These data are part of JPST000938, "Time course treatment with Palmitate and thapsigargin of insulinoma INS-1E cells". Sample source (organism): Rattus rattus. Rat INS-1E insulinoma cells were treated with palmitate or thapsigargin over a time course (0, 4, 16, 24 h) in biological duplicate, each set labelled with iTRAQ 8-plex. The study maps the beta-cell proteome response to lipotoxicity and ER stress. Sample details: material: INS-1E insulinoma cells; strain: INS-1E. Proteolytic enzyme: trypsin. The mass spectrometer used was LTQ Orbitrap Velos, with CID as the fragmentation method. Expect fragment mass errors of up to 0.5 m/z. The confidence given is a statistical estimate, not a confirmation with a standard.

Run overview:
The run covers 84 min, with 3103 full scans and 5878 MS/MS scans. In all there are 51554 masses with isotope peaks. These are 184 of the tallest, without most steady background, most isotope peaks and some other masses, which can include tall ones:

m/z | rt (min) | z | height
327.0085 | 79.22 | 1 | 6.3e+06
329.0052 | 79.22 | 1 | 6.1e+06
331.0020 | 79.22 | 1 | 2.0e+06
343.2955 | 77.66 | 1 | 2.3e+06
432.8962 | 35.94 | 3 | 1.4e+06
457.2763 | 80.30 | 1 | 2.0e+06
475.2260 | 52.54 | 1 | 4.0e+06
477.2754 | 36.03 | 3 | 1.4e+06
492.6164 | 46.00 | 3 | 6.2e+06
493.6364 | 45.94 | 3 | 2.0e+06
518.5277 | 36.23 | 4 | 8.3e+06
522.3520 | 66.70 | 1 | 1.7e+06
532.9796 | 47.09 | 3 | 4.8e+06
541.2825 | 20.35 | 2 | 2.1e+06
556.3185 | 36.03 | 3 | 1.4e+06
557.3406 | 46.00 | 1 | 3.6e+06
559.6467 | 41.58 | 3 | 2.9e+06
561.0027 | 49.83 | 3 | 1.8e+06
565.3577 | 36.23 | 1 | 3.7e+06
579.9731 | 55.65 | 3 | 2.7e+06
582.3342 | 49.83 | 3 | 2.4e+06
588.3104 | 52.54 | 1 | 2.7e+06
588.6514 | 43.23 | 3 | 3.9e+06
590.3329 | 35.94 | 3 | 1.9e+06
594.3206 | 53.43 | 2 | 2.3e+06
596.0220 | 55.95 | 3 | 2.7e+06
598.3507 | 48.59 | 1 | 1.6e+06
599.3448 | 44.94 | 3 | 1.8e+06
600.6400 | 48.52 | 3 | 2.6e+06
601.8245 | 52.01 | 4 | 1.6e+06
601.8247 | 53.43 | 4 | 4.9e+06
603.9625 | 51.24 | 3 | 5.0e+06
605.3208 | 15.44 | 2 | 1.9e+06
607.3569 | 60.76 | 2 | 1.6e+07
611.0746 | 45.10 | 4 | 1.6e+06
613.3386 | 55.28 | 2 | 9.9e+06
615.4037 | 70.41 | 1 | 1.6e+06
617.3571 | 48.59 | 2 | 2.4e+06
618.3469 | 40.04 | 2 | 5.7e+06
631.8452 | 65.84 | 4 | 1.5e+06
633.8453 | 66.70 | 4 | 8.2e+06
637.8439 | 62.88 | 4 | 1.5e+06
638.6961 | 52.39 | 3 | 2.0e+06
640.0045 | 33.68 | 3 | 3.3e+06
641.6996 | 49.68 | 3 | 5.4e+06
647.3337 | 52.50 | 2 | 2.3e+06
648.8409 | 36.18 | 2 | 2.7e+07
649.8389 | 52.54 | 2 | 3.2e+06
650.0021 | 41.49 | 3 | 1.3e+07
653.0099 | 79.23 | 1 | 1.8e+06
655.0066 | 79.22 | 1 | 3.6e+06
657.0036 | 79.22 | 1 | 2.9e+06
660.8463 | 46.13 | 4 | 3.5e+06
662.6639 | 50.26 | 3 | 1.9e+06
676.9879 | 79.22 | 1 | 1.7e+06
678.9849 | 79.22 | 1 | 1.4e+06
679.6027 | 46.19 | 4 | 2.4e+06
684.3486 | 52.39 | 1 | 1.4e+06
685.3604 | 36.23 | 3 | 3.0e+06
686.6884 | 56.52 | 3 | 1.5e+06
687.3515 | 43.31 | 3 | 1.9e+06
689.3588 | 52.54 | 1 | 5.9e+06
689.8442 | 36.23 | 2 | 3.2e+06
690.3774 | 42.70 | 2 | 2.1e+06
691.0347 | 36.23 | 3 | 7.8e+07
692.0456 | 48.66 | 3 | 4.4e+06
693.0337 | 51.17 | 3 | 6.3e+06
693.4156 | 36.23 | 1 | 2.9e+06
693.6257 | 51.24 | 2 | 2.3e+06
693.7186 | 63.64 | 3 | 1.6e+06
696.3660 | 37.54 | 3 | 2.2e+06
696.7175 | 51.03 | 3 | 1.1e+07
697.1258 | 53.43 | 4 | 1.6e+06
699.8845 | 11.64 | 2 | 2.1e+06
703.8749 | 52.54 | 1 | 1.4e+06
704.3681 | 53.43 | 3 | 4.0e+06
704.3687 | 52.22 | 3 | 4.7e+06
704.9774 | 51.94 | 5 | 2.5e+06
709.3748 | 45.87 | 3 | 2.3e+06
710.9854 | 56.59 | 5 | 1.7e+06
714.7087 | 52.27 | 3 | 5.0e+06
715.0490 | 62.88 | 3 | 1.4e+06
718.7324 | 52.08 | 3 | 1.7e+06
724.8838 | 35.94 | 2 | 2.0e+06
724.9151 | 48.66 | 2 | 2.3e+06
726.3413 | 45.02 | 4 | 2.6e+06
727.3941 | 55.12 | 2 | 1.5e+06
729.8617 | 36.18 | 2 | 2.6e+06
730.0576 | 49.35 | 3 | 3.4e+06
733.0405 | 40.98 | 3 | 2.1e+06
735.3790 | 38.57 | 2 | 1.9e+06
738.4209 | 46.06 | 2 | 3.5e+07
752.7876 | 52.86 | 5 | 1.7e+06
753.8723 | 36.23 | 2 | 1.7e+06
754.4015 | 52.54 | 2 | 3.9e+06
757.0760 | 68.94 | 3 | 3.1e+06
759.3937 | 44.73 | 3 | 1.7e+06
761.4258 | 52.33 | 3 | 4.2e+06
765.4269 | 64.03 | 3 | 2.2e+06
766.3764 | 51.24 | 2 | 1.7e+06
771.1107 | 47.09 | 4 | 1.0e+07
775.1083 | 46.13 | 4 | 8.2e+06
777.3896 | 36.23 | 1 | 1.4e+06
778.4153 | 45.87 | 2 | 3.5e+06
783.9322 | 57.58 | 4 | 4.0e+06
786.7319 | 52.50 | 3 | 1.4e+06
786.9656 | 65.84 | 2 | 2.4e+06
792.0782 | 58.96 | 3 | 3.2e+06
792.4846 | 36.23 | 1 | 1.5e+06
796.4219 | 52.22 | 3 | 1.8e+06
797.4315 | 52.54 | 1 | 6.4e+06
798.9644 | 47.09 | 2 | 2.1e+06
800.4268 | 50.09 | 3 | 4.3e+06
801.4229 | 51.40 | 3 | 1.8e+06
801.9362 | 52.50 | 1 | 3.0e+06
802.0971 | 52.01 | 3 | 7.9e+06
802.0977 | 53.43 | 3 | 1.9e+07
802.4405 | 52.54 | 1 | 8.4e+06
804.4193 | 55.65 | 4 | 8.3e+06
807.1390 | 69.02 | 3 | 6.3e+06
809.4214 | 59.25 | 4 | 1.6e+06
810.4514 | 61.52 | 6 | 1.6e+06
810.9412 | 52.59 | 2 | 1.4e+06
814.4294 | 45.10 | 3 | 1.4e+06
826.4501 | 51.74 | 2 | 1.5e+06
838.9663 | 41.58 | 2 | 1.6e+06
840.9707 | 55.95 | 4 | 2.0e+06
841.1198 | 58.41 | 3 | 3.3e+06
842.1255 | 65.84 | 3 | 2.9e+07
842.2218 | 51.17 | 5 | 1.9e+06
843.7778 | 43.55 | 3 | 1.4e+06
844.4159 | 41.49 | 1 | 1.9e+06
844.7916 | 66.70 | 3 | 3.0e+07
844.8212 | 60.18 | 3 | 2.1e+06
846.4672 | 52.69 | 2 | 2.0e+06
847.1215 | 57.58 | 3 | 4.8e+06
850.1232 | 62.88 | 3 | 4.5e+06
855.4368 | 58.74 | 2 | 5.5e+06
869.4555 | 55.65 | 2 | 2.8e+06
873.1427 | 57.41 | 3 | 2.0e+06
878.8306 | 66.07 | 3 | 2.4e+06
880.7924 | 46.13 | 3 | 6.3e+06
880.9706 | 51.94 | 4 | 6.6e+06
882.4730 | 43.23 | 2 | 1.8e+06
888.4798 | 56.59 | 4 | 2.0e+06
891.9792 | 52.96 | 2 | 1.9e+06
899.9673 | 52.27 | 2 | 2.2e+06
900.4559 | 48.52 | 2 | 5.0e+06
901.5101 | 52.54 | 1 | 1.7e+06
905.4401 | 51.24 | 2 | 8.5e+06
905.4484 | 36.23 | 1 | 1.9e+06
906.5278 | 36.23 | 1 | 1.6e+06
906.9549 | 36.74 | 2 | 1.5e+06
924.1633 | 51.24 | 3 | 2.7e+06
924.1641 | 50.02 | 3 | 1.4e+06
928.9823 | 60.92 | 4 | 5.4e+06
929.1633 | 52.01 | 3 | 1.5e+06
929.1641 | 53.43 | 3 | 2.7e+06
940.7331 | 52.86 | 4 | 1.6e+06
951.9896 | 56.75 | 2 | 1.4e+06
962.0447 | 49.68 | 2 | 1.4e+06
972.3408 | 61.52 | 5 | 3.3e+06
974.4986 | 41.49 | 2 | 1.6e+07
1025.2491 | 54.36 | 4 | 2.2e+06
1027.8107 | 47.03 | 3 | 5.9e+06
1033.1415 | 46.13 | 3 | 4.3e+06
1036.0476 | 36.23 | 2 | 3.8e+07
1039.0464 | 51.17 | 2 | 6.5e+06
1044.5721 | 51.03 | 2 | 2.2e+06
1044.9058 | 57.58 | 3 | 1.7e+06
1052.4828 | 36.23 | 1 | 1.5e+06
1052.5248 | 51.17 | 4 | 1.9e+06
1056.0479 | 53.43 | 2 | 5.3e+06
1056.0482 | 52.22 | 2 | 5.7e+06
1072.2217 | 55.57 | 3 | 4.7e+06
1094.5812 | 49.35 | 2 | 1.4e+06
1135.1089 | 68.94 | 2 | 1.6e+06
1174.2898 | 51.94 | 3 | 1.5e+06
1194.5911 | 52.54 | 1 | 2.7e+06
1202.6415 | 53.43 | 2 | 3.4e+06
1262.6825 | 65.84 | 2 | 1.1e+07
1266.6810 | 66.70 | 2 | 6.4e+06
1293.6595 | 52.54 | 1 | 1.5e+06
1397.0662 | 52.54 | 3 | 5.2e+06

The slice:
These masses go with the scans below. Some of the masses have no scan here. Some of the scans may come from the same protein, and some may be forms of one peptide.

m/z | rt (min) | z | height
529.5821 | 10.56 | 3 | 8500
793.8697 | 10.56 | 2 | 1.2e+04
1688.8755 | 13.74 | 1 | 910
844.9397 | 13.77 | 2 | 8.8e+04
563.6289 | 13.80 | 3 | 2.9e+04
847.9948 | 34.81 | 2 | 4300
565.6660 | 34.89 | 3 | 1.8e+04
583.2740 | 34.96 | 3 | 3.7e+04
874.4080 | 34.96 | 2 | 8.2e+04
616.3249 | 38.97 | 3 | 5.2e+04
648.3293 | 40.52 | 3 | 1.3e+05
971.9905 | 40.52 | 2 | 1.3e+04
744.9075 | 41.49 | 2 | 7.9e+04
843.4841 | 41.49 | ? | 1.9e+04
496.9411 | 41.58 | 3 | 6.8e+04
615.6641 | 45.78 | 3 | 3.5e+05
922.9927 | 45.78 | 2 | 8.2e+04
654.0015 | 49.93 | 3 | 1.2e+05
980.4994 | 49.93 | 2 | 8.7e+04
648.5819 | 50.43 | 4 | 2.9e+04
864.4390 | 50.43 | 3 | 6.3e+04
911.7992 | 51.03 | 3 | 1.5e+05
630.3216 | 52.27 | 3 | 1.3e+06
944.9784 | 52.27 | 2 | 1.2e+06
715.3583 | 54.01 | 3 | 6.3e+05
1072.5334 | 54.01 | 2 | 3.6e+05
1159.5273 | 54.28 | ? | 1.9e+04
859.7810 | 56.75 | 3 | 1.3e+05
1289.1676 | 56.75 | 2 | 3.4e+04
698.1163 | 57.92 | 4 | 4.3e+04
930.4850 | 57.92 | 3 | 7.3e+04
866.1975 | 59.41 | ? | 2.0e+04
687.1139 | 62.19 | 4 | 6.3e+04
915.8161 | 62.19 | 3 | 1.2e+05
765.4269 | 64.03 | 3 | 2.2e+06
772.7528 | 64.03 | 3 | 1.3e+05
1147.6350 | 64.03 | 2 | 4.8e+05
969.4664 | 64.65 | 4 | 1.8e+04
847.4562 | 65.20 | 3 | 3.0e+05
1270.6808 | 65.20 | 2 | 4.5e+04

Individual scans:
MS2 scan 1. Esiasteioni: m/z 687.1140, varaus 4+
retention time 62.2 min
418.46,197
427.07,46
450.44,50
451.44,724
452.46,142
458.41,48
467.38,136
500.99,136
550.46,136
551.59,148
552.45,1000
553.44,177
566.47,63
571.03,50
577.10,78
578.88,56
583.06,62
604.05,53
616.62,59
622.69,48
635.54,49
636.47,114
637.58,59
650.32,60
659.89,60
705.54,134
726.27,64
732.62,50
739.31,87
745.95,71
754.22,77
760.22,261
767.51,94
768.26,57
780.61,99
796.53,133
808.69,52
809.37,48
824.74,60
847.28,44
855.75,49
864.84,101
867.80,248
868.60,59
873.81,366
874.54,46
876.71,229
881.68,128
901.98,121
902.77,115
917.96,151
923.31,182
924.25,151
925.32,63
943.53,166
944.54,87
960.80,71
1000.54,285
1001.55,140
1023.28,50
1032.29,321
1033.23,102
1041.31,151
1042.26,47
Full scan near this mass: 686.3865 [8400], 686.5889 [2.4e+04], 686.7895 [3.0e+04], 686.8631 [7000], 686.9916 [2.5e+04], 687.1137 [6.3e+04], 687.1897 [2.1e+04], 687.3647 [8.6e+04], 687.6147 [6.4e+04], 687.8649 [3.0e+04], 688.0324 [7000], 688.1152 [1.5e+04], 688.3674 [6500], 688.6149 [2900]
Identified fragments: [(552.45, "y2"), (451.44, "y1"), (873.81, "y14++"), (1032.29, "b16-H2O++"), (1000.54, "b5"), (876.71, "b13++"), (418.46, "b1"), (553.44, "y2 iso1"), (943.53, "b4"), (1041.31, "b16++"), (452.46, "y1 iso1"), (1001.55, "b5 iso1"), (705.54, "b10-H2O++"), (796.53, "b3"), (881.68, "y5"), (901.98, "y15++"), (636.47, "b2"), (780.61, "y4"), (767.51, "y12++"), (739.31, "y11++"), (944.54, "b4 iso1"), (637.58, "b2 iso1")]
Possible identities:
- (itraq8)-IW(diox)C(cam)FGPDGTGPNILTDITK(itraq8) (highly likely, 85%)

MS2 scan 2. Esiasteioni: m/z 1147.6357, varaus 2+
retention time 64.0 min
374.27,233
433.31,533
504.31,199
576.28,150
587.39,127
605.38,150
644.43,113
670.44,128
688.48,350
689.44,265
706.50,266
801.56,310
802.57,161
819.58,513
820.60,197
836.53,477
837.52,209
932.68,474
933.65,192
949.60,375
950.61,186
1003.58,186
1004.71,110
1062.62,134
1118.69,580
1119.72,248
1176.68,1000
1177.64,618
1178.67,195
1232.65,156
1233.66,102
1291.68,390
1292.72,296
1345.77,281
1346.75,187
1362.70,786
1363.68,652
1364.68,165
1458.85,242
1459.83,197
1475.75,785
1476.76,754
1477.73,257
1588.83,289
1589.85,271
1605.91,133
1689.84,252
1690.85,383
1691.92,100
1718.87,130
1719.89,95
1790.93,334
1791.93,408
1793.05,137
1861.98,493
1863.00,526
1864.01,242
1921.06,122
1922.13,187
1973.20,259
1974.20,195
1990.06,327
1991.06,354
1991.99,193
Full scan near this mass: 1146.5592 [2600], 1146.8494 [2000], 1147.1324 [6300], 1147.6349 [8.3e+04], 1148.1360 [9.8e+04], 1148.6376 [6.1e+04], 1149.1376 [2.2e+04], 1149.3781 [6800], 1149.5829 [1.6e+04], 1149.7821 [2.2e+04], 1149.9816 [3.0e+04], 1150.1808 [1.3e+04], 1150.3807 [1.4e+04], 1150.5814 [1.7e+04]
Identified fragments: [(1176.68, "y10"), (1362.70, "y12"), (1475.75, "y13"), (1476.76, "y13 iso1"), (1363.68, "y12 iso1"), (1177.64, "y10 iso1"), (1118.69, "b8"), (433.31, "b1"), (1863.00, "y17 iso1"), (819.58, "b5"), (1861.98, "y17"), (836.53, "y7"), (932.68, "b6"), (1791.93, "y16 iso1"), (1291.68, "y11"), (949.60, "y8"), (688.48, "b4-H2O"), (1790.93, "y16"), (801.56, "b5-H2O"), (1292.72, "y11 iso1"), (1588.83, "y14"), (1345.77, "b10"), (1589.85, "y14 iso1"), (706.50, "b4"), (1689.84, "y15"), (1119.72, "b8 iso1"), (1458.85, "b11"), (374.27, "y3"), (837.52, "y7 iso1"), (504.31, "b2"), (1459.83, "b11 iso1"), (820.60, "b5 iso1"), (933.65, "b6 iso1"), (1346.75, "b10 iso1"), (950.61, "y8 iso1"), (1003.58, "b7"), (1232.65, "b9"), (605.38, "b3"), (576.28, "y5"), (1062.62, "y9"), (1605.91, "b12"), (1718.87, "b13"), (587.39, "b3-H2O"), (1921.06, "b15"), (1004.71, "b7 iso1"), (1233.66, "b9 iso1"), (1719.89, "b13 iso1")]
Possible identities:
- (itraq8)-QATTIIADNIIFLSDQAR (almost certain, 99%)

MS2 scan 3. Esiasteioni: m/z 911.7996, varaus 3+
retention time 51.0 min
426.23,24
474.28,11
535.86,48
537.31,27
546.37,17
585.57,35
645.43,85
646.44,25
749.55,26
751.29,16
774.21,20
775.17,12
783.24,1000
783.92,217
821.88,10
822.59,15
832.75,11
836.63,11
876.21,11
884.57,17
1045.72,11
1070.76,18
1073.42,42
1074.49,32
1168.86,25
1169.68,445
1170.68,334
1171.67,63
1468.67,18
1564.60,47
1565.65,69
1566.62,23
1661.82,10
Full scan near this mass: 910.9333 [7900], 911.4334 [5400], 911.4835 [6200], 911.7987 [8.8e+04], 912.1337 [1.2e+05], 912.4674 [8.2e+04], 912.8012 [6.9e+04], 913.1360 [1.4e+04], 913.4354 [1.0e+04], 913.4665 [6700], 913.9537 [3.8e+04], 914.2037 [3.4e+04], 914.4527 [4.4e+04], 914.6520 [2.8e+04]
Identified fragments: [(783.24, "y13++"), (1169.68, "b9"), (1170.68, "b9 iso1"), (645.43, "b4"), (535.86, "b8++"), (1564.60, "y13"), (1073.42, "y8"), (585.57, "b9++"), (1074.49, "y8 iso1"), (537.31, "y8++"), (646.44, "b4 iso1"), (546.37, "b3")]
Possible identities:
- (itraq8)-GAIVPAQEVPPPTVPM(ox)DYSW(diox)AR (less likely, 30%)

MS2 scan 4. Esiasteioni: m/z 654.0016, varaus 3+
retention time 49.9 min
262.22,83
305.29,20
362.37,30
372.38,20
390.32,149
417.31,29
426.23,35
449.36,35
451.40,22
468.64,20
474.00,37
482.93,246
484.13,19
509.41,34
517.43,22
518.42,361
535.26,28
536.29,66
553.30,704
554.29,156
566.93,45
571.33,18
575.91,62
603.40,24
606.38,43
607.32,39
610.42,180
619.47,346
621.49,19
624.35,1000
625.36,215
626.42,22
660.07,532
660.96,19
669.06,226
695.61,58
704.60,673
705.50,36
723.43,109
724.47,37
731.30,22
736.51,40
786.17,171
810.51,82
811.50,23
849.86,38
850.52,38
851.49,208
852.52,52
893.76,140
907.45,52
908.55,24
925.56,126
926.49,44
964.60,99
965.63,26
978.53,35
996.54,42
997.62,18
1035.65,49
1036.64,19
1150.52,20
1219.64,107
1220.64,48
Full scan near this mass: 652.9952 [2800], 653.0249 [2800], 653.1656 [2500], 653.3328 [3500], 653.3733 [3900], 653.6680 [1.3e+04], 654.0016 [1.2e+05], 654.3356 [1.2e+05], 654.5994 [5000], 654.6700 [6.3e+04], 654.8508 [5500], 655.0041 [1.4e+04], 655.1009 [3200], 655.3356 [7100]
Identified fragments: [(624.35, "y5"), (553.30, "y4"), (704.60, "b12++"), (660.07, "b11-H2O++"), (518.42, "b8++"), (619.47, "b10++"), (482.93, "b7++"), (669.06, "b11++"), (625.36, "y5 iso1"), (851.49, "b6"), (610.42, "b10-H2O++"), (786.17, "b13++"), (554.29, "y4 iso1"), (390.32, "y3"), (893.76, "b15++"), (925.56, "y8"), (723.43, "y6"), (1219.64, "b10-H2O"), (964.60, "b7"), (262.22, "y2"), (810.51, "y7"), (575.91, "b9++"), (907.45, "y8-H2O"), (852.52, "b6 iso1"), (1035.65, "b8"), (1220.64, "b10-H2O iso1"), (566.93, "b9-H2O++"), (926.49, "y8 iso1"), (606.38, "y5-H2O"), (996.54, "y9"), (736.51, "b5"), (724.47, "y6 iso1"), (978.53, "y9-H2O"), (449.36, "b2"), (509.41, "b8-H2O++"), (535.26, "y4-H2O"), (965.63, "b7 iso1"), (908.55, "y8-H2O iso1"), (811.50, "y7 iso1"), (1150.52, "b9"), (1036.64, "b8 iso1"), (997.62, "y9 iso1")]
Possible identities:
- (itraq8)-GSSISDLADSVAYQSR (almost certain, 99%)

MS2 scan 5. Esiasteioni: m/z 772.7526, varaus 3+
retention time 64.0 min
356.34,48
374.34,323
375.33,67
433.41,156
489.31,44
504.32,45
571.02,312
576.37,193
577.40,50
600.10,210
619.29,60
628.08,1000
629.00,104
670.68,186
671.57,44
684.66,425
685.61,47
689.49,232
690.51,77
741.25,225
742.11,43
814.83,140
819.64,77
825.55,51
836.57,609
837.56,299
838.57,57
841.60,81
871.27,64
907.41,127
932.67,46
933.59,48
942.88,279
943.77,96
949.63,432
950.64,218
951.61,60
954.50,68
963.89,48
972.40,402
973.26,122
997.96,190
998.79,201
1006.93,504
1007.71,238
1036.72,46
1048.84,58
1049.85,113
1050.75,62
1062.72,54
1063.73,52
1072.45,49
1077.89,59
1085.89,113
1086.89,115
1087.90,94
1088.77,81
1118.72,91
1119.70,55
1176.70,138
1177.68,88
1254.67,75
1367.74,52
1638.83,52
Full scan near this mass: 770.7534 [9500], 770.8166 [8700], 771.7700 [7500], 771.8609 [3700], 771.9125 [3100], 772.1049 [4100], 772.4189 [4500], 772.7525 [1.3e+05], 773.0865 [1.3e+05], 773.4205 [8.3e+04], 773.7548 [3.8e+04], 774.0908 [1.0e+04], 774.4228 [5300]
Identified fragments: no ion series assigned
Possible identities: no confident match

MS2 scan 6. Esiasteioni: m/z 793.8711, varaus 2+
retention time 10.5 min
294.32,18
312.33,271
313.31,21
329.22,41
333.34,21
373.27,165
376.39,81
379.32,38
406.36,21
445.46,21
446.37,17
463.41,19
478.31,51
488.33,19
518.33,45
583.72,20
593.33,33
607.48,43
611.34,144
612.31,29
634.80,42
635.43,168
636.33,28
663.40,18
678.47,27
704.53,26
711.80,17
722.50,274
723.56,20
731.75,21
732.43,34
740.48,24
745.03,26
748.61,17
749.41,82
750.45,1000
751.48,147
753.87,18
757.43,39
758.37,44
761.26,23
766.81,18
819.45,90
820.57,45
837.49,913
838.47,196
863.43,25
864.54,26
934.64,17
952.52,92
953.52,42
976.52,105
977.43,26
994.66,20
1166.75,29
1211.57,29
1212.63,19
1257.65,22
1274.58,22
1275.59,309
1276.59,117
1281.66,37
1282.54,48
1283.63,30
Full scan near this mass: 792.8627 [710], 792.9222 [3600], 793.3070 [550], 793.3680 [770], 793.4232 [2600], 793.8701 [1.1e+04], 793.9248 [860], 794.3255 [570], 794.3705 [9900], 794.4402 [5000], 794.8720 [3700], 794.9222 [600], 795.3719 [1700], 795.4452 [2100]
Identified fragments: [(750.45, "b5"), (837.49, "y7"), (1275.59, "b10"), (722.50, "a5"), (312.33, "y2"), (838.47, "y7 iso1"), (635.43, "b4"), (751.48, "b5 iso1"), (611.34, "y5"), (1276.59, "b10 iso1"), (976.52, "b7"), (952.52, "y8"), (819.45, "y7-H2O"), (376.39, "b1"), (820.57, "y7-H2O iso1"), (607.48, "a4"), (953.52, "y8 iso1"), (732.43, "b5-H2O"), (593.33, "y5-H2O"), (612.31, "y5 iso1"), (1211.57, "y11"), (636.33, "b4 iso1"), (977.43, "b7 iso1"), (740.48, "y6"), (1257.65, "b10-H2O"), (445.46, "b2-H2O"), (1212.63, "y11 iso1"), (463.41, "b2")]
Possible identities:
- (itraq8)-ASGDDPEPSDHR (almost certain, 99%)

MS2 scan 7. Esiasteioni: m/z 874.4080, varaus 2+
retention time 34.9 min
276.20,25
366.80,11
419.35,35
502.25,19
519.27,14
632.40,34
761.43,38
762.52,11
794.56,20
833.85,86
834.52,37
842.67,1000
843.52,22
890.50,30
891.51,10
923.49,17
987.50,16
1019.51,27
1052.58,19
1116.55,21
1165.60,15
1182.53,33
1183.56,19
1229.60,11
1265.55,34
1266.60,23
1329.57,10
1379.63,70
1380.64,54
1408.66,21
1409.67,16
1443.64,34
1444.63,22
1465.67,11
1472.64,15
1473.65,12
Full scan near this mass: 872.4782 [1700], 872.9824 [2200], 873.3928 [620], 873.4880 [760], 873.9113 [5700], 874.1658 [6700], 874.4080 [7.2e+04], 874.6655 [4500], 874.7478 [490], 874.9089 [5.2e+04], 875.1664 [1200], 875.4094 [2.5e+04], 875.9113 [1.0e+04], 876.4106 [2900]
Identified fragments: [(761.43, "y6"), (419.35, "b1"), (632.40, "y5"), (1182.53, "y9"), (890.50, "y7"), (1019.51, "y8"), (276.20, "y2"), (1116.55, "b6"), (1183.56, "y9 iso1"), (987.50, "b5"), (519.27, "y4"), (1229.60, "b7"), (762.52, "y6 iso1"), (891.51, "y7 iso1")]
Possible identities:
- (itraq8)-NM(ox)YEEEINETR (highly likely, 90%)

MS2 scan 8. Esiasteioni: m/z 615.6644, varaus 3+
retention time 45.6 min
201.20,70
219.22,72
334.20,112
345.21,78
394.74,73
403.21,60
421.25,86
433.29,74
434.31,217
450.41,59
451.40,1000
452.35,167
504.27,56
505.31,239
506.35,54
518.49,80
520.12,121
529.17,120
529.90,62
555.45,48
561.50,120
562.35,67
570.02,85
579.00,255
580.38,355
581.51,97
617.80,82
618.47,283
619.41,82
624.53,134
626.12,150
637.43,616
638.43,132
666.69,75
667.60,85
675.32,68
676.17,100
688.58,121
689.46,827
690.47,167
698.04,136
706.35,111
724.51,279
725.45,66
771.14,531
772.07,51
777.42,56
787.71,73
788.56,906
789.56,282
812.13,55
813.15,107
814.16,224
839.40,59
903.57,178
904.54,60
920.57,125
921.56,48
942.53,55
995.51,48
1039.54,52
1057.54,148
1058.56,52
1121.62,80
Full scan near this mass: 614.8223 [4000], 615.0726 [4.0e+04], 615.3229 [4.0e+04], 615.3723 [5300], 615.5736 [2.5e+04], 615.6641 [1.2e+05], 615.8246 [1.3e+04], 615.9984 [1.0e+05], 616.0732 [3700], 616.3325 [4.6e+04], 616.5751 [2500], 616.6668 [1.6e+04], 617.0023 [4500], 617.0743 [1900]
Identified fragments: [(451.40, "y1"), (788.56, "b5"), (689.46, "b4"), (637.43, "y3"), (580.38, "y2"), (618.47, "b3"), (789.56, "b5 iso1"), (724.51, "y4"), (579.00, "y7++"), (505.31, "b2"), (434.31, "b1"), (903.57, "b6"), (690.47, "b4 iso1"), (1057.54, "y6"), (698.04, "b10++"), (624.53, "b9-H2O++"), (638.43, "y3 iso1"), (561.50, "b7++"), (529.17, "y6++"), (706.35, "y10++"), (581.51, "y2 iso1"), (570.02, "y7-H2O++"), (1121.62, "b7"), (433.29, "y1-H2O"), (394.74, "b5++"), (725.45, "y4 iso1"), (904.54, "b6 iso1"), (942.53, "y5"), (506.35, "b2 iso1"), (1039.54, "y6-H2O"), (1058.56, "y6 iso1")]
Possible identities:
- (itraq8)-EALAVDW(diox)SGEK(itraq8) (highly likely, 90%)

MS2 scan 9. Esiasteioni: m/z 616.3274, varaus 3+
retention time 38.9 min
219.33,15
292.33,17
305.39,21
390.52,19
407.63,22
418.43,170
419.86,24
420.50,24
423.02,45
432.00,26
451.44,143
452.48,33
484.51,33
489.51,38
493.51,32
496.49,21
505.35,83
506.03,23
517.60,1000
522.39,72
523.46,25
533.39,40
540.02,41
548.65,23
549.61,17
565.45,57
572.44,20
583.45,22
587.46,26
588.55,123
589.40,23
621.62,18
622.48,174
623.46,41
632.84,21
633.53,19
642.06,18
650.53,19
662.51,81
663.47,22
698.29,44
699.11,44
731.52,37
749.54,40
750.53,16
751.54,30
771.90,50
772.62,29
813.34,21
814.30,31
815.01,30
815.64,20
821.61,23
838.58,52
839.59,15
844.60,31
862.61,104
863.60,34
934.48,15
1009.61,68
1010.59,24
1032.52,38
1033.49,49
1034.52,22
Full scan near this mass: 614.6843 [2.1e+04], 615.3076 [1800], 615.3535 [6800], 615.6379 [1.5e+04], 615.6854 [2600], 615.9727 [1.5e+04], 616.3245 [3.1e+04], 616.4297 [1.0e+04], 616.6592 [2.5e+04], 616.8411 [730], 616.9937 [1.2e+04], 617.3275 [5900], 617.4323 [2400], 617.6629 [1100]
Identified fragments: [(622.48, "y3"), (451.44, "y1"), (862.61, "b5"), (505.35, "b6++ or a2"), (662.51, "b3"), (1009.61, "b6"), (565.45, "y2"), (838.58, "y5"), (623.46, "y3 iso1"), (749.54, "b4"), (533.39, "b2"), (731.52, "b4-H2O"), (863.60, "b5 iso1"), (452.48, "y1 iso1"), (493.51, "y6++"), (844.60, "b5-H2O"), (751.54, "y4"), (432.00, "b5++"), (419.86, "y5++"), (1010.59, "b6 iso1"), (663.47, "b3 iso1"), (750.53, "b4 iso1"), (839.59, "y5 iso1")]
Possible identities:
- (itraq8)-DIESLM(ox)SEGNK(itraq8) (almost certain, 99%)

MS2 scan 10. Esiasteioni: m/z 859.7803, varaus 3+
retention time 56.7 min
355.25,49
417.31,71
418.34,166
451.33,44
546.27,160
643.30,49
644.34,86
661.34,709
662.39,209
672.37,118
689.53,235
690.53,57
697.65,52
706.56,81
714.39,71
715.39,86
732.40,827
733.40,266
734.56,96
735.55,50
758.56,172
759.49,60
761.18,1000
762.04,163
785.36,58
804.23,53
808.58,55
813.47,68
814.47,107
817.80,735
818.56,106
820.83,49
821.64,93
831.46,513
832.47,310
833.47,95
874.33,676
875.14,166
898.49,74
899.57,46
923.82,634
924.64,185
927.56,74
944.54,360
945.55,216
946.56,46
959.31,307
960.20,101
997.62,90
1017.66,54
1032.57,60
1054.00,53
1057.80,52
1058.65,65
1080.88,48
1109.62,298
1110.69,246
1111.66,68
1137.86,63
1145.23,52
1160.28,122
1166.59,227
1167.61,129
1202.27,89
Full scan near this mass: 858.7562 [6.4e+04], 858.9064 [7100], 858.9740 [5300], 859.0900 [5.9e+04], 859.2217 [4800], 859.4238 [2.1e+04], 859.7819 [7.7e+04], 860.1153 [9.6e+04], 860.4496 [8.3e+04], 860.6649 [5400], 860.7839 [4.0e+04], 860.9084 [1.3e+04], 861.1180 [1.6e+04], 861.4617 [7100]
Identified fragments: [(761.18, "b11++"), (732.40, "y6"), (817.80, "b12++"), (661.34, "y5"), (874.33, "b13++"), (923.82, "b14++"), (831.46, "y7"), (944.54, "y8"), (832.47, "y7 iso1"), (959.31, "b15++"), (1109.62, "b7"), (733.40, "y6 iso1"), (1110.69, "b7 iso1"), (689.53, "b4"), (1166.59, "b8"), (945.55, "y8 iso1"), (662.39, "y5 iso1"), (418.34, "b1"), (546.27, "y4"), (1167.61, "b8 iso1"), (814.47, "y7-NH3"), (1202.27, "b19++"), (644.34, "y5-NH3"), (715.39, "y6-NH3"), (706.56, "y12++"), (927.56, "y8-NH3"), (417.31, "y3"), (714.39, "y6-H2O"), (813.47, "y7-H2O"), (690.53, "b4 iso1"), (1145.23, "b18++"), (643.30, "y5-H2O")]
Possible identities:
- (itraq8)-ITGLC(cam)PYGPQEILVADEQNR (almost certain, 99%)

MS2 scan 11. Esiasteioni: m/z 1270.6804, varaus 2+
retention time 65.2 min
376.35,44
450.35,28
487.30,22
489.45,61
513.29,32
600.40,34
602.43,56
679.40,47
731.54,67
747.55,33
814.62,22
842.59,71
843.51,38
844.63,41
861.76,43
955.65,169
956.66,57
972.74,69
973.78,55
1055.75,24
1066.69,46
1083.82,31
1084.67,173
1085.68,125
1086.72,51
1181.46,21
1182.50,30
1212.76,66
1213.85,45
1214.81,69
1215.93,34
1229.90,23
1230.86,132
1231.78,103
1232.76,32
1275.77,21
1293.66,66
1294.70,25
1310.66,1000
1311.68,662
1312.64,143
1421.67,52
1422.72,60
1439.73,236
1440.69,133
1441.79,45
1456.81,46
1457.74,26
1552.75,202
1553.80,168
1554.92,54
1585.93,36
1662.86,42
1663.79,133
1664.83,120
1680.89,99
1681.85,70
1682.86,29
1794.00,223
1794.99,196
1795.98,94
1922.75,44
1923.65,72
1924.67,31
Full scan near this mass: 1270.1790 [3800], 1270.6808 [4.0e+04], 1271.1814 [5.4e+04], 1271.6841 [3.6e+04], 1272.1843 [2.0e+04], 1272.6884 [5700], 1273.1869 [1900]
Identified fragments: no ion series assigned
Possible identities: none found

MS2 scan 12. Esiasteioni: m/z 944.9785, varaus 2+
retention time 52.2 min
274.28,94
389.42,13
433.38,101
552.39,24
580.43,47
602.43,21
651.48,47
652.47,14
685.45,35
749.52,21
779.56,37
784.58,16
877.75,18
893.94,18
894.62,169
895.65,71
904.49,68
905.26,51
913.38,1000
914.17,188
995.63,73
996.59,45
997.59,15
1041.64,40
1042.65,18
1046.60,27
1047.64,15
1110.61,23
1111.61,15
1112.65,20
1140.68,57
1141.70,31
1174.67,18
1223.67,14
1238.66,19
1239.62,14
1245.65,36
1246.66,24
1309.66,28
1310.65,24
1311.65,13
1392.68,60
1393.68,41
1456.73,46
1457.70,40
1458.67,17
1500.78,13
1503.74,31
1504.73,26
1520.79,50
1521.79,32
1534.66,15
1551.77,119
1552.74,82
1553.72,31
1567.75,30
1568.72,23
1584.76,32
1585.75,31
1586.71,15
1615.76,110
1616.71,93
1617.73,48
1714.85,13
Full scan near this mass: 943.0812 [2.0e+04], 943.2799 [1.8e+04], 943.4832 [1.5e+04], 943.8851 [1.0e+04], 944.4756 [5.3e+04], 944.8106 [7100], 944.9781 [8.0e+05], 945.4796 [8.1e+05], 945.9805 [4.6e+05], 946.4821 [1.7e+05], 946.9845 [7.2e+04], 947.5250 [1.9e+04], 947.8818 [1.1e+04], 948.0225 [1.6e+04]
Identified fragments: [(894.62, "b5"), (1615.76, "b11"), (433.38, "b1"), (274.28, "y2"), (1616.71, "b11 iso1"), (995.63, "y8"), (895.65, "b5 iso1"), (1140.68, "b7"), (580.43, "b2"), (651.48, "b3"), (1456.73, "y12"), (996.59, "y8 iso1"), (1041.64, "b6"), (1457.70, "y12 iso1"), (779.56, "b4"), (1141.70, "b7 iso1"), (1309.66, "y11"), (552.39, "a2"), (1310.65, "y11 iso1"), (1110.61, "y9"), (602.43, "y5"), (749.52, "y6"), (1042.65, "b6 iso1"), (1111.61, "y9 iso1"), (652.47, "b3 iso1")]
Possible identities:
- (itraq8)-QFAQDFVM(ox)NVDVR (almost certain, 99%)

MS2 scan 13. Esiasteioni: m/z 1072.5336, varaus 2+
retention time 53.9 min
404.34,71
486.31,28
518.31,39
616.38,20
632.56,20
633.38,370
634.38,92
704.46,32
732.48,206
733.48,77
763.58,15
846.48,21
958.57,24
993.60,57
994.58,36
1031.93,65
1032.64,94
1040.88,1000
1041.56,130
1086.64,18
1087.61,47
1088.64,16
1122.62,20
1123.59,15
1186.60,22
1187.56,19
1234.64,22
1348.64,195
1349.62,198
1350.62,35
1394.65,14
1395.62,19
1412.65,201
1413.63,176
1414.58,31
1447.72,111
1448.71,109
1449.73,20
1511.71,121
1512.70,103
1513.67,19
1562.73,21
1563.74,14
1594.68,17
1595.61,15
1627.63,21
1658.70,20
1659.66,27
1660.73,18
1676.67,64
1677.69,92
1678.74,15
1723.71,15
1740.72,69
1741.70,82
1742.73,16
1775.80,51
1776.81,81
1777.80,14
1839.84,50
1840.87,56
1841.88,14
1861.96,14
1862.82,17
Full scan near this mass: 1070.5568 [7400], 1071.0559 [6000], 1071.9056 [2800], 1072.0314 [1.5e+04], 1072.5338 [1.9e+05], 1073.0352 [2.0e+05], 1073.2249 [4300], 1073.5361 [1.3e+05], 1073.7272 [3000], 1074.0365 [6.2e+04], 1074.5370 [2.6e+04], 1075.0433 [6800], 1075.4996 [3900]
Identified fragments: [(633.38, "b3"), (732.48, "b4"), (1412.65, "y11"), (1413.63, "y11 iso1"), (1511.71, "y12"), (1512.70, "y12 iso1"), (634.38, "b3 iso1"), (1741.70, "y14 iso1"), (733.48, "b4 iso1"), (404.34, "b1"), (1740.72, "y14"), (1087.61, "b7"), (518.31, "b2"), (704.46, "a4"), (486.31, "y4"), (958.57, "b6"), (1186.60, "y9"), (1234.64, "b8"), (616.38, "b3-NH3"), (1187.56, "y9 iso1"), (1088.64, "b7 iso1"), (1394.65, "y11-H2O")]
Possible identities:
- (itraq8)-VNDVPEEFM(ox)YNPLTR (almost certain, 99%)

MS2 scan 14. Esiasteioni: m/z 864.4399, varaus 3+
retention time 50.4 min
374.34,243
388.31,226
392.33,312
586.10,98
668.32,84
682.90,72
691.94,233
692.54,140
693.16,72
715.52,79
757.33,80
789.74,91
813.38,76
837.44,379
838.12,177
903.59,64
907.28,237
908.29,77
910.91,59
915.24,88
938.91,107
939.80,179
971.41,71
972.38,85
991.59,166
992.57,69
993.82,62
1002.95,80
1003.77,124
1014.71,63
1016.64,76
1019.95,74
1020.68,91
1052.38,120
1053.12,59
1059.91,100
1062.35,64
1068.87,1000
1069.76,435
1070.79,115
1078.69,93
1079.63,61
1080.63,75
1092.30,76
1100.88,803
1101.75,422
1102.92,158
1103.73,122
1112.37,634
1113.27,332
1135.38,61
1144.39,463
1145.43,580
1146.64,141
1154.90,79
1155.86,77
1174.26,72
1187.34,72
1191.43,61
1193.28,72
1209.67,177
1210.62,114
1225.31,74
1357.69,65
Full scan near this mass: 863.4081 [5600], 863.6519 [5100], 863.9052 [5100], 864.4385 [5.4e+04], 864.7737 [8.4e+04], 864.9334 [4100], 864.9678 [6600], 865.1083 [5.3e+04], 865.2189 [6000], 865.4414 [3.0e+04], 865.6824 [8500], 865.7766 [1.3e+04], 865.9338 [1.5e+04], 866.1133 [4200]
Identified fragments: [(1100.88, "y19++"), (392.33, "b1"), (691.94, "b10++"), (388.31, "y3"), (1209.67, "y10"), (1003.77, "y17++"), (1052.38, "y18++"), (1210.62, "y10 iso1"), (938.91, "y16++"), (586.10, "b8++"), (789.74, "y13++"), (915.24, "b14++"), (715.52, "b4"), (1080.63, "y9"), (682.90, "b10-H2O++"), (1014.71, "b7")]
Possible identities:
- (itraq8)-SPPELGERPDEIGFIM(ox)DNVR (almost certain, 99%)

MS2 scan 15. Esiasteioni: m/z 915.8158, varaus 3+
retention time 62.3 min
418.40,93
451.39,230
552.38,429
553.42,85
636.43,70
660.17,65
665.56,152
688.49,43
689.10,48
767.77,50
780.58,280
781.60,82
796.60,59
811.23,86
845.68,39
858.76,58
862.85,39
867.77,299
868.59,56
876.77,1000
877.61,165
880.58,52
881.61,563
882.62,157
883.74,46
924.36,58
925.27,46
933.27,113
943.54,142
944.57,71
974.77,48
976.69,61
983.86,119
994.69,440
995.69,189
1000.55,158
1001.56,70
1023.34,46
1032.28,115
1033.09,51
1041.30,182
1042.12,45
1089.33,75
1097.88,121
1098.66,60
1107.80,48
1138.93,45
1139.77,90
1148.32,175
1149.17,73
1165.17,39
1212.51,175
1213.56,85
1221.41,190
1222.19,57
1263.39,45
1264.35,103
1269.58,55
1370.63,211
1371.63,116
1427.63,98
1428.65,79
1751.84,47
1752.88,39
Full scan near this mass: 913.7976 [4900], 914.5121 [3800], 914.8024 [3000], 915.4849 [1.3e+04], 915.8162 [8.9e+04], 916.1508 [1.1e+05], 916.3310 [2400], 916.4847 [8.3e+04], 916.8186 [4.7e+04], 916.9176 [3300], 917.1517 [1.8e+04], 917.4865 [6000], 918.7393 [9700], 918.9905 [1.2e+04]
The same neutral mass as scan 1, at another charge and at about the same time. The peaks in common include scan 1's b5, b13++, b16++, y1, y2, y4, y5 and y12++.
Identified fragments: [(876.77, "b13++"), (881.61, "y5"), (994.69, "y6"), (552.38, "y2"), (867.77, "b13-H2O++"), (780.58, "y4"), (451.39, "y1"), (1370.63, "b9"), (995.69, "y6 iso1"), (1041.30, "b16++"), (1148.32, "b18++"), (1212.51, "b7"), (1000.55, "b5"), (882.62, "y5 iso1"), (665.56, "y3"), (943.54, "b4"), (1097.88, "b17++"), (983.86, "b15++"), (1371.63, "b9 iso1"), (1032.28, "b16-H2O++"), (933.27, "b14++"), (1427.63, "b10"), (418.40, "b1"), (811.23, "b12-H2O++"), (1213.56, "b7 iso1"), (553.42, "y2 iso1"), (781.60, "y4 iso1"), (1428.65, "b10 iso1"), (944.57, "b4 iso1"), (636.43, "b2"), (1001.56, "b5 iso1"), (660.17, "y9++"), (976.69, "y6-H2O"), (796.60, "b3"), (1269.58, "b8"), (767.77, "y12++"), (1107.80, "y7"), (974.77, "b15-H2O++"), (1751.84, "b13"), (688.49, "y10++"), (1752.88, "b13 iso1")]
Possible identities:
- (itraq8)-IW(diox)C(cam)FGPDGTGPNILTDITK(itraq8) (highly likely, 90%)

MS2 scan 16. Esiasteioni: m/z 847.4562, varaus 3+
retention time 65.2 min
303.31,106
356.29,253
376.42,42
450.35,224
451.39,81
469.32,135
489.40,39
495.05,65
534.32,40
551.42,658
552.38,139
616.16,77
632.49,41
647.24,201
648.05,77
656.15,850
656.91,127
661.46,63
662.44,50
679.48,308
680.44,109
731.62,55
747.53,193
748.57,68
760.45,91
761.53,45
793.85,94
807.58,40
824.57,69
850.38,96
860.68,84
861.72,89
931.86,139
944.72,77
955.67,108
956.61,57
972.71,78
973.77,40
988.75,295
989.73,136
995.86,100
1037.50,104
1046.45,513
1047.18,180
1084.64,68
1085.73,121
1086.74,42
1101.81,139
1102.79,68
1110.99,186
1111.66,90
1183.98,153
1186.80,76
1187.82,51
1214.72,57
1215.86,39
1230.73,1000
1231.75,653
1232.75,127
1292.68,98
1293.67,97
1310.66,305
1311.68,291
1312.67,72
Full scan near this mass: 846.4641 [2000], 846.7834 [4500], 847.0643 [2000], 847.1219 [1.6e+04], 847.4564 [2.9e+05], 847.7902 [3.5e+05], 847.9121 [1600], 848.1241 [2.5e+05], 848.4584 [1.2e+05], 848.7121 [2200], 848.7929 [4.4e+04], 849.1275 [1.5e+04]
Identified fragments: no ion series assigned
Possible identities: no confident match

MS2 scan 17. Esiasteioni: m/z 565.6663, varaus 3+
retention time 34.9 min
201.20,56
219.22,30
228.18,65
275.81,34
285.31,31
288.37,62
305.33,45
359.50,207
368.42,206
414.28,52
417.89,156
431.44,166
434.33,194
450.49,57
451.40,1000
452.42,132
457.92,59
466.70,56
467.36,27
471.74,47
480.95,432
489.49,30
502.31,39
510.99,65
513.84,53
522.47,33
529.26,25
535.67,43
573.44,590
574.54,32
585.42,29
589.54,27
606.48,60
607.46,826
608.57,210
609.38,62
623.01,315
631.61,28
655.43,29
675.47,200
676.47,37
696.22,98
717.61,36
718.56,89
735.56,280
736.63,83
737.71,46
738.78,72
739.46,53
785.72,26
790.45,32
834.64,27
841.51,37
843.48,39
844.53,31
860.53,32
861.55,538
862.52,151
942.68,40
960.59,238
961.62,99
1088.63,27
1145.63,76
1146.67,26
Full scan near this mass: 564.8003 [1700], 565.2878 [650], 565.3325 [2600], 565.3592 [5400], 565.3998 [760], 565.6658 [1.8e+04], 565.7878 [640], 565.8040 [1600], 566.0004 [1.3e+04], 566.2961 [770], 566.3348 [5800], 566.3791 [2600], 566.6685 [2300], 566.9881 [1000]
Identified fragments: [(451.40, "y1"), (607.46, "y3"), (573.44, "b8++"), (861.55, "b5"), (480.95, "b6++"), (623.01, "b9++"), (735.56, "y4"), (960.59, "b6"), (608.57, "y3 iso1"), (368.42, "y4++"), (675.47, "b3"), (434.33, "b1"), (431.44, "b5++"), (417.89, "y5++"), (862.52, "b5 iso1"), (452.42, "y1 iso1"), (961.62, "b6 iso1"), (718.56, "y4-NH3"), (736.63, "y4 iso1"), (1145.63, "b8"), (510.99, "y7++"), (843.48, "b5-H2O"), (676.47, "b3 iso1"), (717.61, "y4-H2O"), (275.81, "y2++"), (790.45, "b4"), (631.61, "y9++"), (834.64, "y5"), (589.54, "y3-H2O"), (1088.63, "b7"), (1146.67, "b8 iso1")]
Possible identities:
- (itraq8)-EIQN(deam)AVQGVK(itraq8) (highly likely, 95%)

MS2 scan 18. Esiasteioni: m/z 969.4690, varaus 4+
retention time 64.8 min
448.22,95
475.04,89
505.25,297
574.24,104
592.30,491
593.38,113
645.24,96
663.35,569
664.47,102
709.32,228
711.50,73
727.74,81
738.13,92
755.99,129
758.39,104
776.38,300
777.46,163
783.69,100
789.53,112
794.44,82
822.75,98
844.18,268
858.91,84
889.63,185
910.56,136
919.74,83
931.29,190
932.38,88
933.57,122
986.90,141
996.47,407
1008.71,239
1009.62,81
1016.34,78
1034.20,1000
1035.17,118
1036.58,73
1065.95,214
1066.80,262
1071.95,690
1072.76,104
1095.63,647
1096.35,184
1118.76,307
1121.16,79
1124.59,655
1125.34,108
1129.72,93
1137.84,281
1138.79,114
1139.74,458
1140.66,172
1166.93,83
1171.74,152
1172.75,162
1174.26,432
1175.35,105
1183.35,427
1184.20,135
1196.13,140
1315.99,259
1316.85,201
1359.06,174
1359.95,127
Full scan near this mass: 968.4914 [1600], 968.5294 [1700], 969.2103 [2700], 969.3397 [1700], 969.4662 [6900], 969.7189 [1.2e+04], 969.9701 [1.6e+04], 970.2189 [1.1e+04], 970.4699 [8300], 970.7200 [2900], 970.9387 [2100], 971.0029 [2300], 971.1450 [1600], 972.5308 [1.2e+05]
Identified fragments: [(1034.20, "b24+++"), (1071.95, "b25+++"), (1124.59, "b27+++"), (663.35, "y7"), (592.30, "y6"), (1139.74, "b17++"), (1174.26, "b18-H2O++"), (1183.35, "b18++"), (996.47, "b23+++"), (776.38, "y8"), (505.25, "y5"), (844.18, "b12++"), (1008.71, "b15++"), (1065.95, "b16++"), (889.63, "y9"), (777.46, "y8 iso1"), (755.99, "y14++"), (593.38, "y6 iso1"), (758.39, "y8-H2O"), (574.24, "y6-H2O"), (664.47, "y7 iso1"), (448.22, "y4"), (738.13, "b10++"), (794.44, "b11++"), (1036.58, "y10")]
Possible identities:
- (itraq8)-HVTYLGC(cam)HSDLVTDLDFSPFDDFLLASGSADR (almost certain, 99%)

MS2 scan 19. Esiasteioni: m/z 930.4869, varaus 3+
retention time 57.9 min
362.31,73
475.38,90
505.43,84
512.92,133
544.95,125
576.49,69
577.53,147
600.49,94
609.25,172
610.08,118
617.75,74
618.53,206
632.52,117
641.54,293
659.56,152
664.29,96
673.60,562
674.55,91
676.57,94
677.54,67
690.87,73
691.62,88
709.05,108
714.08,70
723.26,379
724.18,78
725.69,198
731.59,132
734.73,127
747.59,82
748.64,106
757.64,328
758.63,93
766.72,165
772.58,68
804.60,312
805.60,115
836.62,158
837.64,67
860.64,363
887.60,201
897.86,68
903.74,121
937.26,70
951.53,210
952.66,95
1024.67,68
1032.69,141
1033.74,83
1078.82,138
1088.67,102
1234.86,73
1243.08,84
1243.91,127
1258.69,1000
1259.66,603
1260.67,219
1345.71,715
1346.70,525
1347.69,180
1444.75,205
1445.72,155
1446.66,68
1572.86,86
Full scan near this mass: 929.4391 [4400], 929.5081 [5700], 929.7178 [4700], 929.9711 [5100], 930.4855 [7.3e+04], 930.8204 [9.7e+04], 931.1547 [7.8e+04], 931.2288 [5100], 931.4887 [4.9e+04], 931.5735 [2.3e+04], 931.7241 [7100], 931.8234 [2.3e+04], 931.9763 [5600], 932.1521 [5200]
Identified fragments: [(1258.69, "y11"), (1345.71, "y12 or b9"), (1259.66, "y11 iso1"), (673.60, "y12++ or b9++"), (723.26, "y13++ or b10++"), (757.64, "b11-H2O++"), (804.60, "y7"), (951.53, "b6"), (1444.75, "y13 or b10"), (609.25, "b8++"), (836.62, "b5"), (1032.69, "y9"), (544.95, "b7++"), (805.60, "y7 iso1"), (1088.67, "b7"), (952.66, "b6 iso1"), (676.57, "y5"), (475.38, "b2"), (1572.86, "y14"), (1033.74, "y9 iso1"), (747.59, "y6"), (362.31, "b1"), (937.26, "b14++"), (576.49, "b3"), (772.58, "y20+++"), (837.64, "b5 iso1")]
Possible identities:
- (itraq8)-GLTM(ox)LDHEQVSPEDLGAQFLIR (almost certain, 99%)

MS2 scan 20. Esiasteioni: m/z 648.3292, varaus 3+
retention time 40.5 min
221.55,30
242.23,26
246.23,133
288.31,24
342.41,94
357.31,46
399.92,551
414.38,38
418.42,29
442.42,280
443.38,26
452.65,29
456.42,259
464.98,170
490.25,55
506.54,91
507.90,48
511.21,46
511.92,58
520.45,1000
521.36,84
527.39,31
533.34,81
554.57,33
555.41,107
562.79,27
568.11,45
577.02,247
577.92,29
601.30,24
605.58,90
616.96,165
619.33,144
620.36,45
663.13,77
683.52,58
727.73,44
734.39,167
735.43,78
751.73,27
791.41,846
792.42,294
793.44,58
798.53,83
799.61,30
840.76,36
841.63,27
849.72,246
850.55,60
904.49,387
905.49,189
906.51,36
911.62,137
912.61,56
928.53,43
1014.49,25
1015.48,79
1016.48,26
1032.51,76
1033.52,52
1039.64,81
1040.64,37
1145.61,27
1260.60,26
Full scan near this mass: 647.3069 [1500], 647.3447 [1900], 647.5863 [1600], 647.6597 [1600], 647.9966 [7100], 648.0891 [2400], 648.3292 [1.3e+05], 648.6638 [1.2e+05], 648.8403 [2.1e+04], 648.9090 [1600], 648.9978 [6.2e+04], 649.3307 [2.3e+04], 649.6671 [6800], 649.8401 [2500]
Identified fragments: [(520.45, "b6++"), (791.41, "y7"), (399.92, "b4++"), (904.49, "y8"), (792.42, "y7 iso1"), (442.42, "b1"), (456.42, "b5++"), (577.02, "b7++"), (849.72, "b12++"), (905.49, "y8 iso1"), (734.39, "y6"), (619.33, "y5"), (911.62, "b5"), (246.23, "y2"), (555.41, "b2"), (342.41, "b3++"), (605.58, "b8++"), (798.53, "b4"), (1039.64, "b6"), (1015.48, "y9-NH3"), (735.43, "y6 iso1"), (663.13, "b9++"), (1032.51, "y9"), (683.52, "b3"), (912.61, "b5 iso1"), (490.25, "y4"), (1033.52, "y9 iso1"), (620.36, "y5 iso1"), (414.38, "a1"), (1040.64, "b6 iso1"), (527.39, "a2"), (799.61, "b4 iso1"), (1145.61, "y10"), (1016.48, "y9-NH3 iso1"), (443.38, "b1 iso1"), (1260.60, "y11"), (1014.49, "y9-H2O"), (601.30, "y5-H2O")]
Possible identities:
- (itraq8)-HLQDLQLGDEEDAR (almost certain, 99%)

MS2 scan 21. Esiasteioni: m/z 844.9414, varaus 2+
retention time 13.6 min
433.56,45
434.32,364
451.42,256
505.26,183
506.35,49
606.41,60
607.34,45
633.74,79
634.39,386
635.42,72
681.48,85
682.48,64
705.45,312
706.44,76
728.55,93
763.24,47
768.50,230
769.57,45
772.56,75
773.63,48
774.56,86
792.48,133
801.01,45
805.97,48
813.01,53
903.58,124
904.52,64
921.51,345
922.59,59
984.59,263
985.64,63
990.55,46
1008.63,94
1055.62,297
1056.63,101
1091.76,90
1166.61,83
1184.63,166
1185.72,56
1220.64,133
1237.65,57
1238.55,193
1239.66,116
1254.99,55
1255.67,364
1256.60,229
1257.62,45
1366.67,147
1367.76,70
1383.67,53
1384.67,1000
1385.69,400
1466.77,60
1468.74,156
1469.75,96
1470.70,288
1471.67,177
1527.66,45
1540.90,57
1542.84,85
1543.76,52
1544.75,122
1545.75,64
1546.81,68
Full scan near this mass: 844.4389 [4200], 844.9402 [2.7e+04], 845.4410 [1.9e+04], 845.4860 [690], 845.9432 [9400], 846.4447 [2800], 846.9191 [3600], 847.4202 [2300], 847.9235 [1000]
Identified fragments: [(634.39, "b3"), (434.32, "b1"), (1255.67, "y9"), (921.51, "b6"), (705.45, "b4"), (1055.62, "y7"), (984.59, "y6"), (451.42, "y1"), (768.50, "y4"), (1256.60, "y9 iso1"), (1238.55, "b9"), (505.26, "b2"), (1184.63, "y8"), (1220.64, "b9-H2O"), (792.48, "b5"), (903.58, "b6-H2O"), (1239.66, "b9 iso1"), (1056.63, "y7 iso1"), (1008.63, "b7"), (681.48, "y3"), (1166.61, "y8-H2O"), (706.44, "b4 iso1"), (635.42, "b3 iso1"), (985.64, "y6 iso1"), (606.41, "a3"), (922.59, "b6 iso1"), (1237.65, "y9-H2O"), (1185.72, "y8 iso1"), (506.35, "b2 iso1"), (990.55, "b7-H2O"), (769.57, "y4 iso1")]
Possible identities:
- (itraq8)-EAEASESTEK(itraq8) (almost certain, 99%)

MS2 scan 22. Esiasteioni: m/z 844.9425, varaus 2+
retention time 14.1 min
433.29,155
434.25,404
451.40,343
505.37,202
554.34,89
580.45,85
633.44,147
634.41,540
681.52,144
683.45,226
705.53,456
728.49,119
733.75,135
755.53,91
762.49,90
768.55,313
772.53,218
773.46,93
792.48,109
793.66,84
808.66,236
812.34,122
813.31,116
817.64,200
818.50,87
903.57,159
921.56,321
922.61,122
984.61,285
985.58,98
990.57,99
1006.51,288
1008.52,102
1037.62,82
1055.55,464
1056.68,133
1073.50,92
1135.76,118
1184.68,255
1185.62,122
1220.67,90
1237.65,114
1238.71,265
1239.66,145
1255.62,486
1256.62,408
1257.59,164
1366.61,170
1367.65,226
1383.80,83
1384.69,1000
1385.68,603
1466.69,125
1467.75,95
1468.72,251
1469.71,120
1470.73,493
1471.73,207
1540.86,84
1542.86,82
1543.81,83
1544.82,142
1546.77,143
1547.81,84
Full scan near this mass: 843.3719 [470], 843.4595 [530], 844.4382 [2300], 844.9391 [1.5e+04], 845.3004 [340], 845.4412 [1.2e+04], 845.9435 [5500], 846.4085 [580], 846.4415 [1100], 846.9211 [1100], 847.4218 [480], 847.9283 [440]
The same precursor as scan 21 and at about the same time. Recurring here: scan 21's b7, y1, y3, y4, y6, y7, y8 and y9.
Identified fragments: [(634.41, "b3"), (1255.62, "y9"), (1055.55, "y7"), (705.53, "b4"), (1256.62, "y9 iso1"), (434.25, "b1"), (451.40, "y1"), (921.56, "b6"), (768.55, "y4"), (984.61, "y6"), (1238.71, "b9 or y9-NH3"), (1184.68, "y8"), (505.37, "b2"), (903.57, "b6-H2O"), (433.29, "y1-H2O"), (681.52, "y3"), (1056.68, "y7 iso1"), (922.61, "b6 iso1"), (1185.62, "y8 iso1"), (1237.65, "y9-H2O"), (792.48, "b5"), (1008.52, "b7"), (990.57, "b7-H2O"), (985.58, "y6 iso1"), (1220.67, "b9-H2O"), (580.45, "y2"), (1037.62, "y7-H2O")]
Possible identities:
- (itraq8)-EAEASESTEK(itraq8) (almost certain, 99%)

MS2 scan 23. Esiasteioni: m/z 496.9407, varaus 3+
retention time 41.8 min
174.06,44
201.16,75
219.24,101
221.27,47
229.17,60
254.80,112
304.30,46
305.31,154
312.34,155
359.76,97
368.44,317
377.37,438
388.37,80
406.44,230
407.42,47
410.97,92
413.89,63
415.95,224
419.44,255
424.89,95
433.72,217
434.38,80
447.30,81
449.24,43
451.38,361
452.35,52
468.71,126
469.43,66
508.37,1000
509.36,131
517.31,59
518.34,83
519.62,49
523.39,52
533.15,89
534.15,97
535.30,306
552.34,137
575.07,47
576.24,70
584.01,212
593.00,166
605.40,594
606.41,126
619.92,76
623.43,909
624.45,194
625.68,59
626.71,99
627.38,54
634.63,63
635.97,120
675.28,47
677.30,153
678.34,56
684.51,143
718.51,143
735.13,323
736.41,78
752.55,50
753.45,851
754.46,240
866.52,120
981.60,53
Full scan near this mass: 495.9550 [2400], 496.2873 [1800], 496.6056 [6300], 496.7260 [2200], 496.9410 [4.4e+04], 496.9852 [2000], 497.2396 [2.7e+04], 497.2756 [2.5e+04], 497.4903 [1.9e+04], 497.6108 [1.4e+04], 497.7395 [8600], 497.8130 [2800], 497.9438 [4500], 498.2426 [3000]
Identified fragments: [(508.37, "y2"), (623.43, "y3"), (753.45, "b3"), (605.40, "y3-H2O"), (377.37, "b3++"), (451.38, "y1"), (535.30, "b2"), (754.46, "b3 iso1"), (406.44, "b1"), (433.72, "b4++"), (624.45, "y3 iso1"), (312.34, "y3++"), (718.51, "y4-H2O"), (509.36, "y2 iso1"), (866.52, "b4"), (254.80, "y2++"), (359.76, "y4-H2O++"), (424.89, "b4-H2O++"), (736.41, "y4"), (517.31, "b2-H2O"), (981.60, "b5"), (452.35, "y1 iso1"), (407.42, "b1 iso1")]
Possible identities:
- (itraq8)-TEW(diox)LDGK(itraq8) (highly likely, 90%)

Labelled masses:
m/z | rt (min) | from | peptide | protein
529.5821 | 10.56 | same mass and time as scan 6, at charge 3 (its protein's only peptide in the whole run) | (itraq8)-ASGDDPEPSDHR | Mdc1 (rests on one peptide)
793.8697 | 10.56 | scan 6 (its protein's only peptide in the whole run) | (itraq8)-ASGDDPEPSDHR | Mdc1 (rests on one peptide)
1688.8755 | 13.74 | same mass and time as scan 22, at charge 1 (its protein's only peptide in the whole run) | (itraq8)-EAEASESTEK(itraq8) | Noc3l (rests on one peptide)
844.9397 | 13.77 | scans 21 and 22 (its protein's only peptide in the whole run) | (itraq8)-EAEASESTEK(itraq8) | Noc3l (rests on one peptide)
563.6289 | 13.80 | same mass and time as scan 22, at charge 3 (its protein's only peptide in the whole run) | (itraq8)-EAEASESTEK(itraq8) | Noc3l (rests on one peptide)
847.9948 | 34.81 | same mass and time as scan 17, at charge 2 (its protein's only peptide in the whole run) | (itraq8)-EIQN(deam)AVQGVK(itraq8) | Clu (rests on one peptide)
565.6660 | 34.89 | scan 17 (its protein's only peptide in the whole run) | (itraq8)-EIQN(deam)AVQGVK(itraq8) | Clu (rests on one peptide)
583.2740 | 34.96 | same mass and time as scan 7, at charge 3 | (itraq8)-NM(ox)YEEEINETR | Lmnb1
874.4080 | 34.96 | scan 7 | (itraq8)-NM(ox)YEEEINETR | Lmnb1
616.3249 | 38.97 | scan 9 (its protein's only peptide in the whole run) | (itraq8)-DIESLM(ox)SEGNK(itraq8) | Kif13b (rests on one peptide)
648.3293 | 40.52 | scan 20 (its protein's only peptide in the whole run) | (itraq8)-HLQDLQLGDEEDAR | Bms1 (rests on one peptide)
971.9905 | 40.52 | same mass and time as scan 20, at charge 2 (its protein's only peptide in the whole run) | (itraq8)-HLQDLQLGDEEDAR | Bms1 (rests on one peptide)
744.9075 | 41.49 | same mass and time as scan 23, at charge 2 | (itraq8)-TEW(diox)LDGK(itraq8) | Ppia
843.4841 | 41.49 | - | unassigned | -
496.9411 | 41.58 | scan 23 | (itraq8)-TEW(diox)LDGK(itraq8) | Ppia
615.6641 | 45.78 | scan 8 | (itraq8)-EALAVDW(diox)SGEK(itraq8) | Sae1
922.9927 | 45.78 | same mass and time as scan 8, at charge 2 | (itraq8)-EALAVDW(diox)SGEK(itraq8) | Sae1
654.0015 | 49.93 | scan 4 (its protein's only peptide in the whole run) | (itraq8)-GSSISDLADSVAYQSR | Akap9 (rests on one peptide)
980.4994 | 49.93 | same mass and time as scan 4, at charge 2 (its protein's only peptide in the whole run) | (itraq8)-GSSISDLADSVAYQSR | Akap9 (rests on one peptide)
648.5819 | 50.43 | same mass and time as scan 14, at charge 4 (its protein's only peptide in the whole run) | (itraq8)-SPPELGERPDEIGFIM(ox)DNVR | Plxna1 (rests on one peptide)
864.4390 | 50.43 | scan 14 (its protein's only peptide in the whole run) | (itraq8)-SPPELGERPDEIGFIM(ox)DNVR | Plxna1 (rests on one peptide)
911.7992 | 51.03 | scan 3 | (itraq8)-GAIVPAQEVPPPTVPM(ox)DYSW(diox)AR (only a guess) | Acly, if the peptide is right
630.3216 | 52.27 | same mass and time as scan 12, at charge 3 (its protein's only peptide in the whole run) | (itraq8)-QFAQDFVM(ox)NVDVR | Prmt3 (rests on one peptide)
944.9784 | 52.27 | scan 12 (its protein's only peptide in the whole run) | (itraq8)-QFAQDFVM(ox)NVDVR | Prmt3 (rests on one peptide)
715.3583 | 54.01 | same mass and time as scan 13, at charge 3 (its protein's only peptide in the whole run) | (itraq8)-VNDVPEEFM(ox)YNPLTR | Sec24a (rests on one peptide)
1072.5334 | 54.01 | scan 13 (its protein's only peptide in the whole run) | (itraq8)-VNDVPEEFM(ox)YNPLTR | Sec24a (rests on one peptide)
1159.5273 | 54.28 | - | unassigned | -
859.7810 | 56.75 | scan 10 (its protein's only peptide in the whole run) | (itraq8)-ITGLC(cam)PYGPQEILVADEQNR | Trim56 (rests on one peptide)
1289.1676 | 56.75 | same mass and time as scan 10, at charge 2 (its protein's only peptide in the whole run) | (itraq8)-ITGLC(cam)PYGPQEILVADEQNR | Trim56 (rests on one peptide)
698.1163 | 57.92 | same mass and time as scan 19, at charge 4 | (itraq8)-GLTM(ox)LDHEQVSPEDLGAQFLIR | Sae1
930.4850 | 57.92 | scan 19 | (itraq8)-GLTM(ox)LDHEQVSPEDLGAQFLIR | Sae1
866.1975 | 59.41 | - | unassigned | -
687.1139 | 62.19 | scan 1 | (itraq8)-IW(diox)C(cam)FGPDGTGPNILTDITK(itraq8) | Eef2
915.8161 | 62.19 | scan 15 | (itraq8)-IW(diox)C(cam)FGPDGTGPNILTDITK(itraq8) | Eef2
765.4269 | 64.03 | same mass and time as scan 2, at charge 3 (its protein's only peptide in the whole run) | (itraq8)-QATTIIADNIIFLSDQAR | Ssbp1 (rests on one peptide)
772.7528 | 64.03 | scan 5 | unassigned | -
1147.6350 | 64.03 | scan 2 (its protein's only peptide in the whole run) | (itraq8)-QATTIIADNIIFLSDQAR | Ssbp1 (rests on one peptide)
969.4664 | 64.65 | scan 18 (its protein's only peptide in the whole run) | (itraq8)-HVTYLGC(cam)HSDLVTDLDFSPFDDFLLASGSADR | Coro7 (rests on one peptide)
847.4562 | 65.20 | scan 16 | unassigned | -
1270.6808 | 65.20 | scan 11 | unassigned | -

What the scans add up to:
- Scans 8 and 19: 2 peptides of SUMO-activating enzyme subunit 1 (Sae1, Q6AXQ0, Rattus norvegicus). These scans cover residues 65-86 and 221-231 of its 349 residues.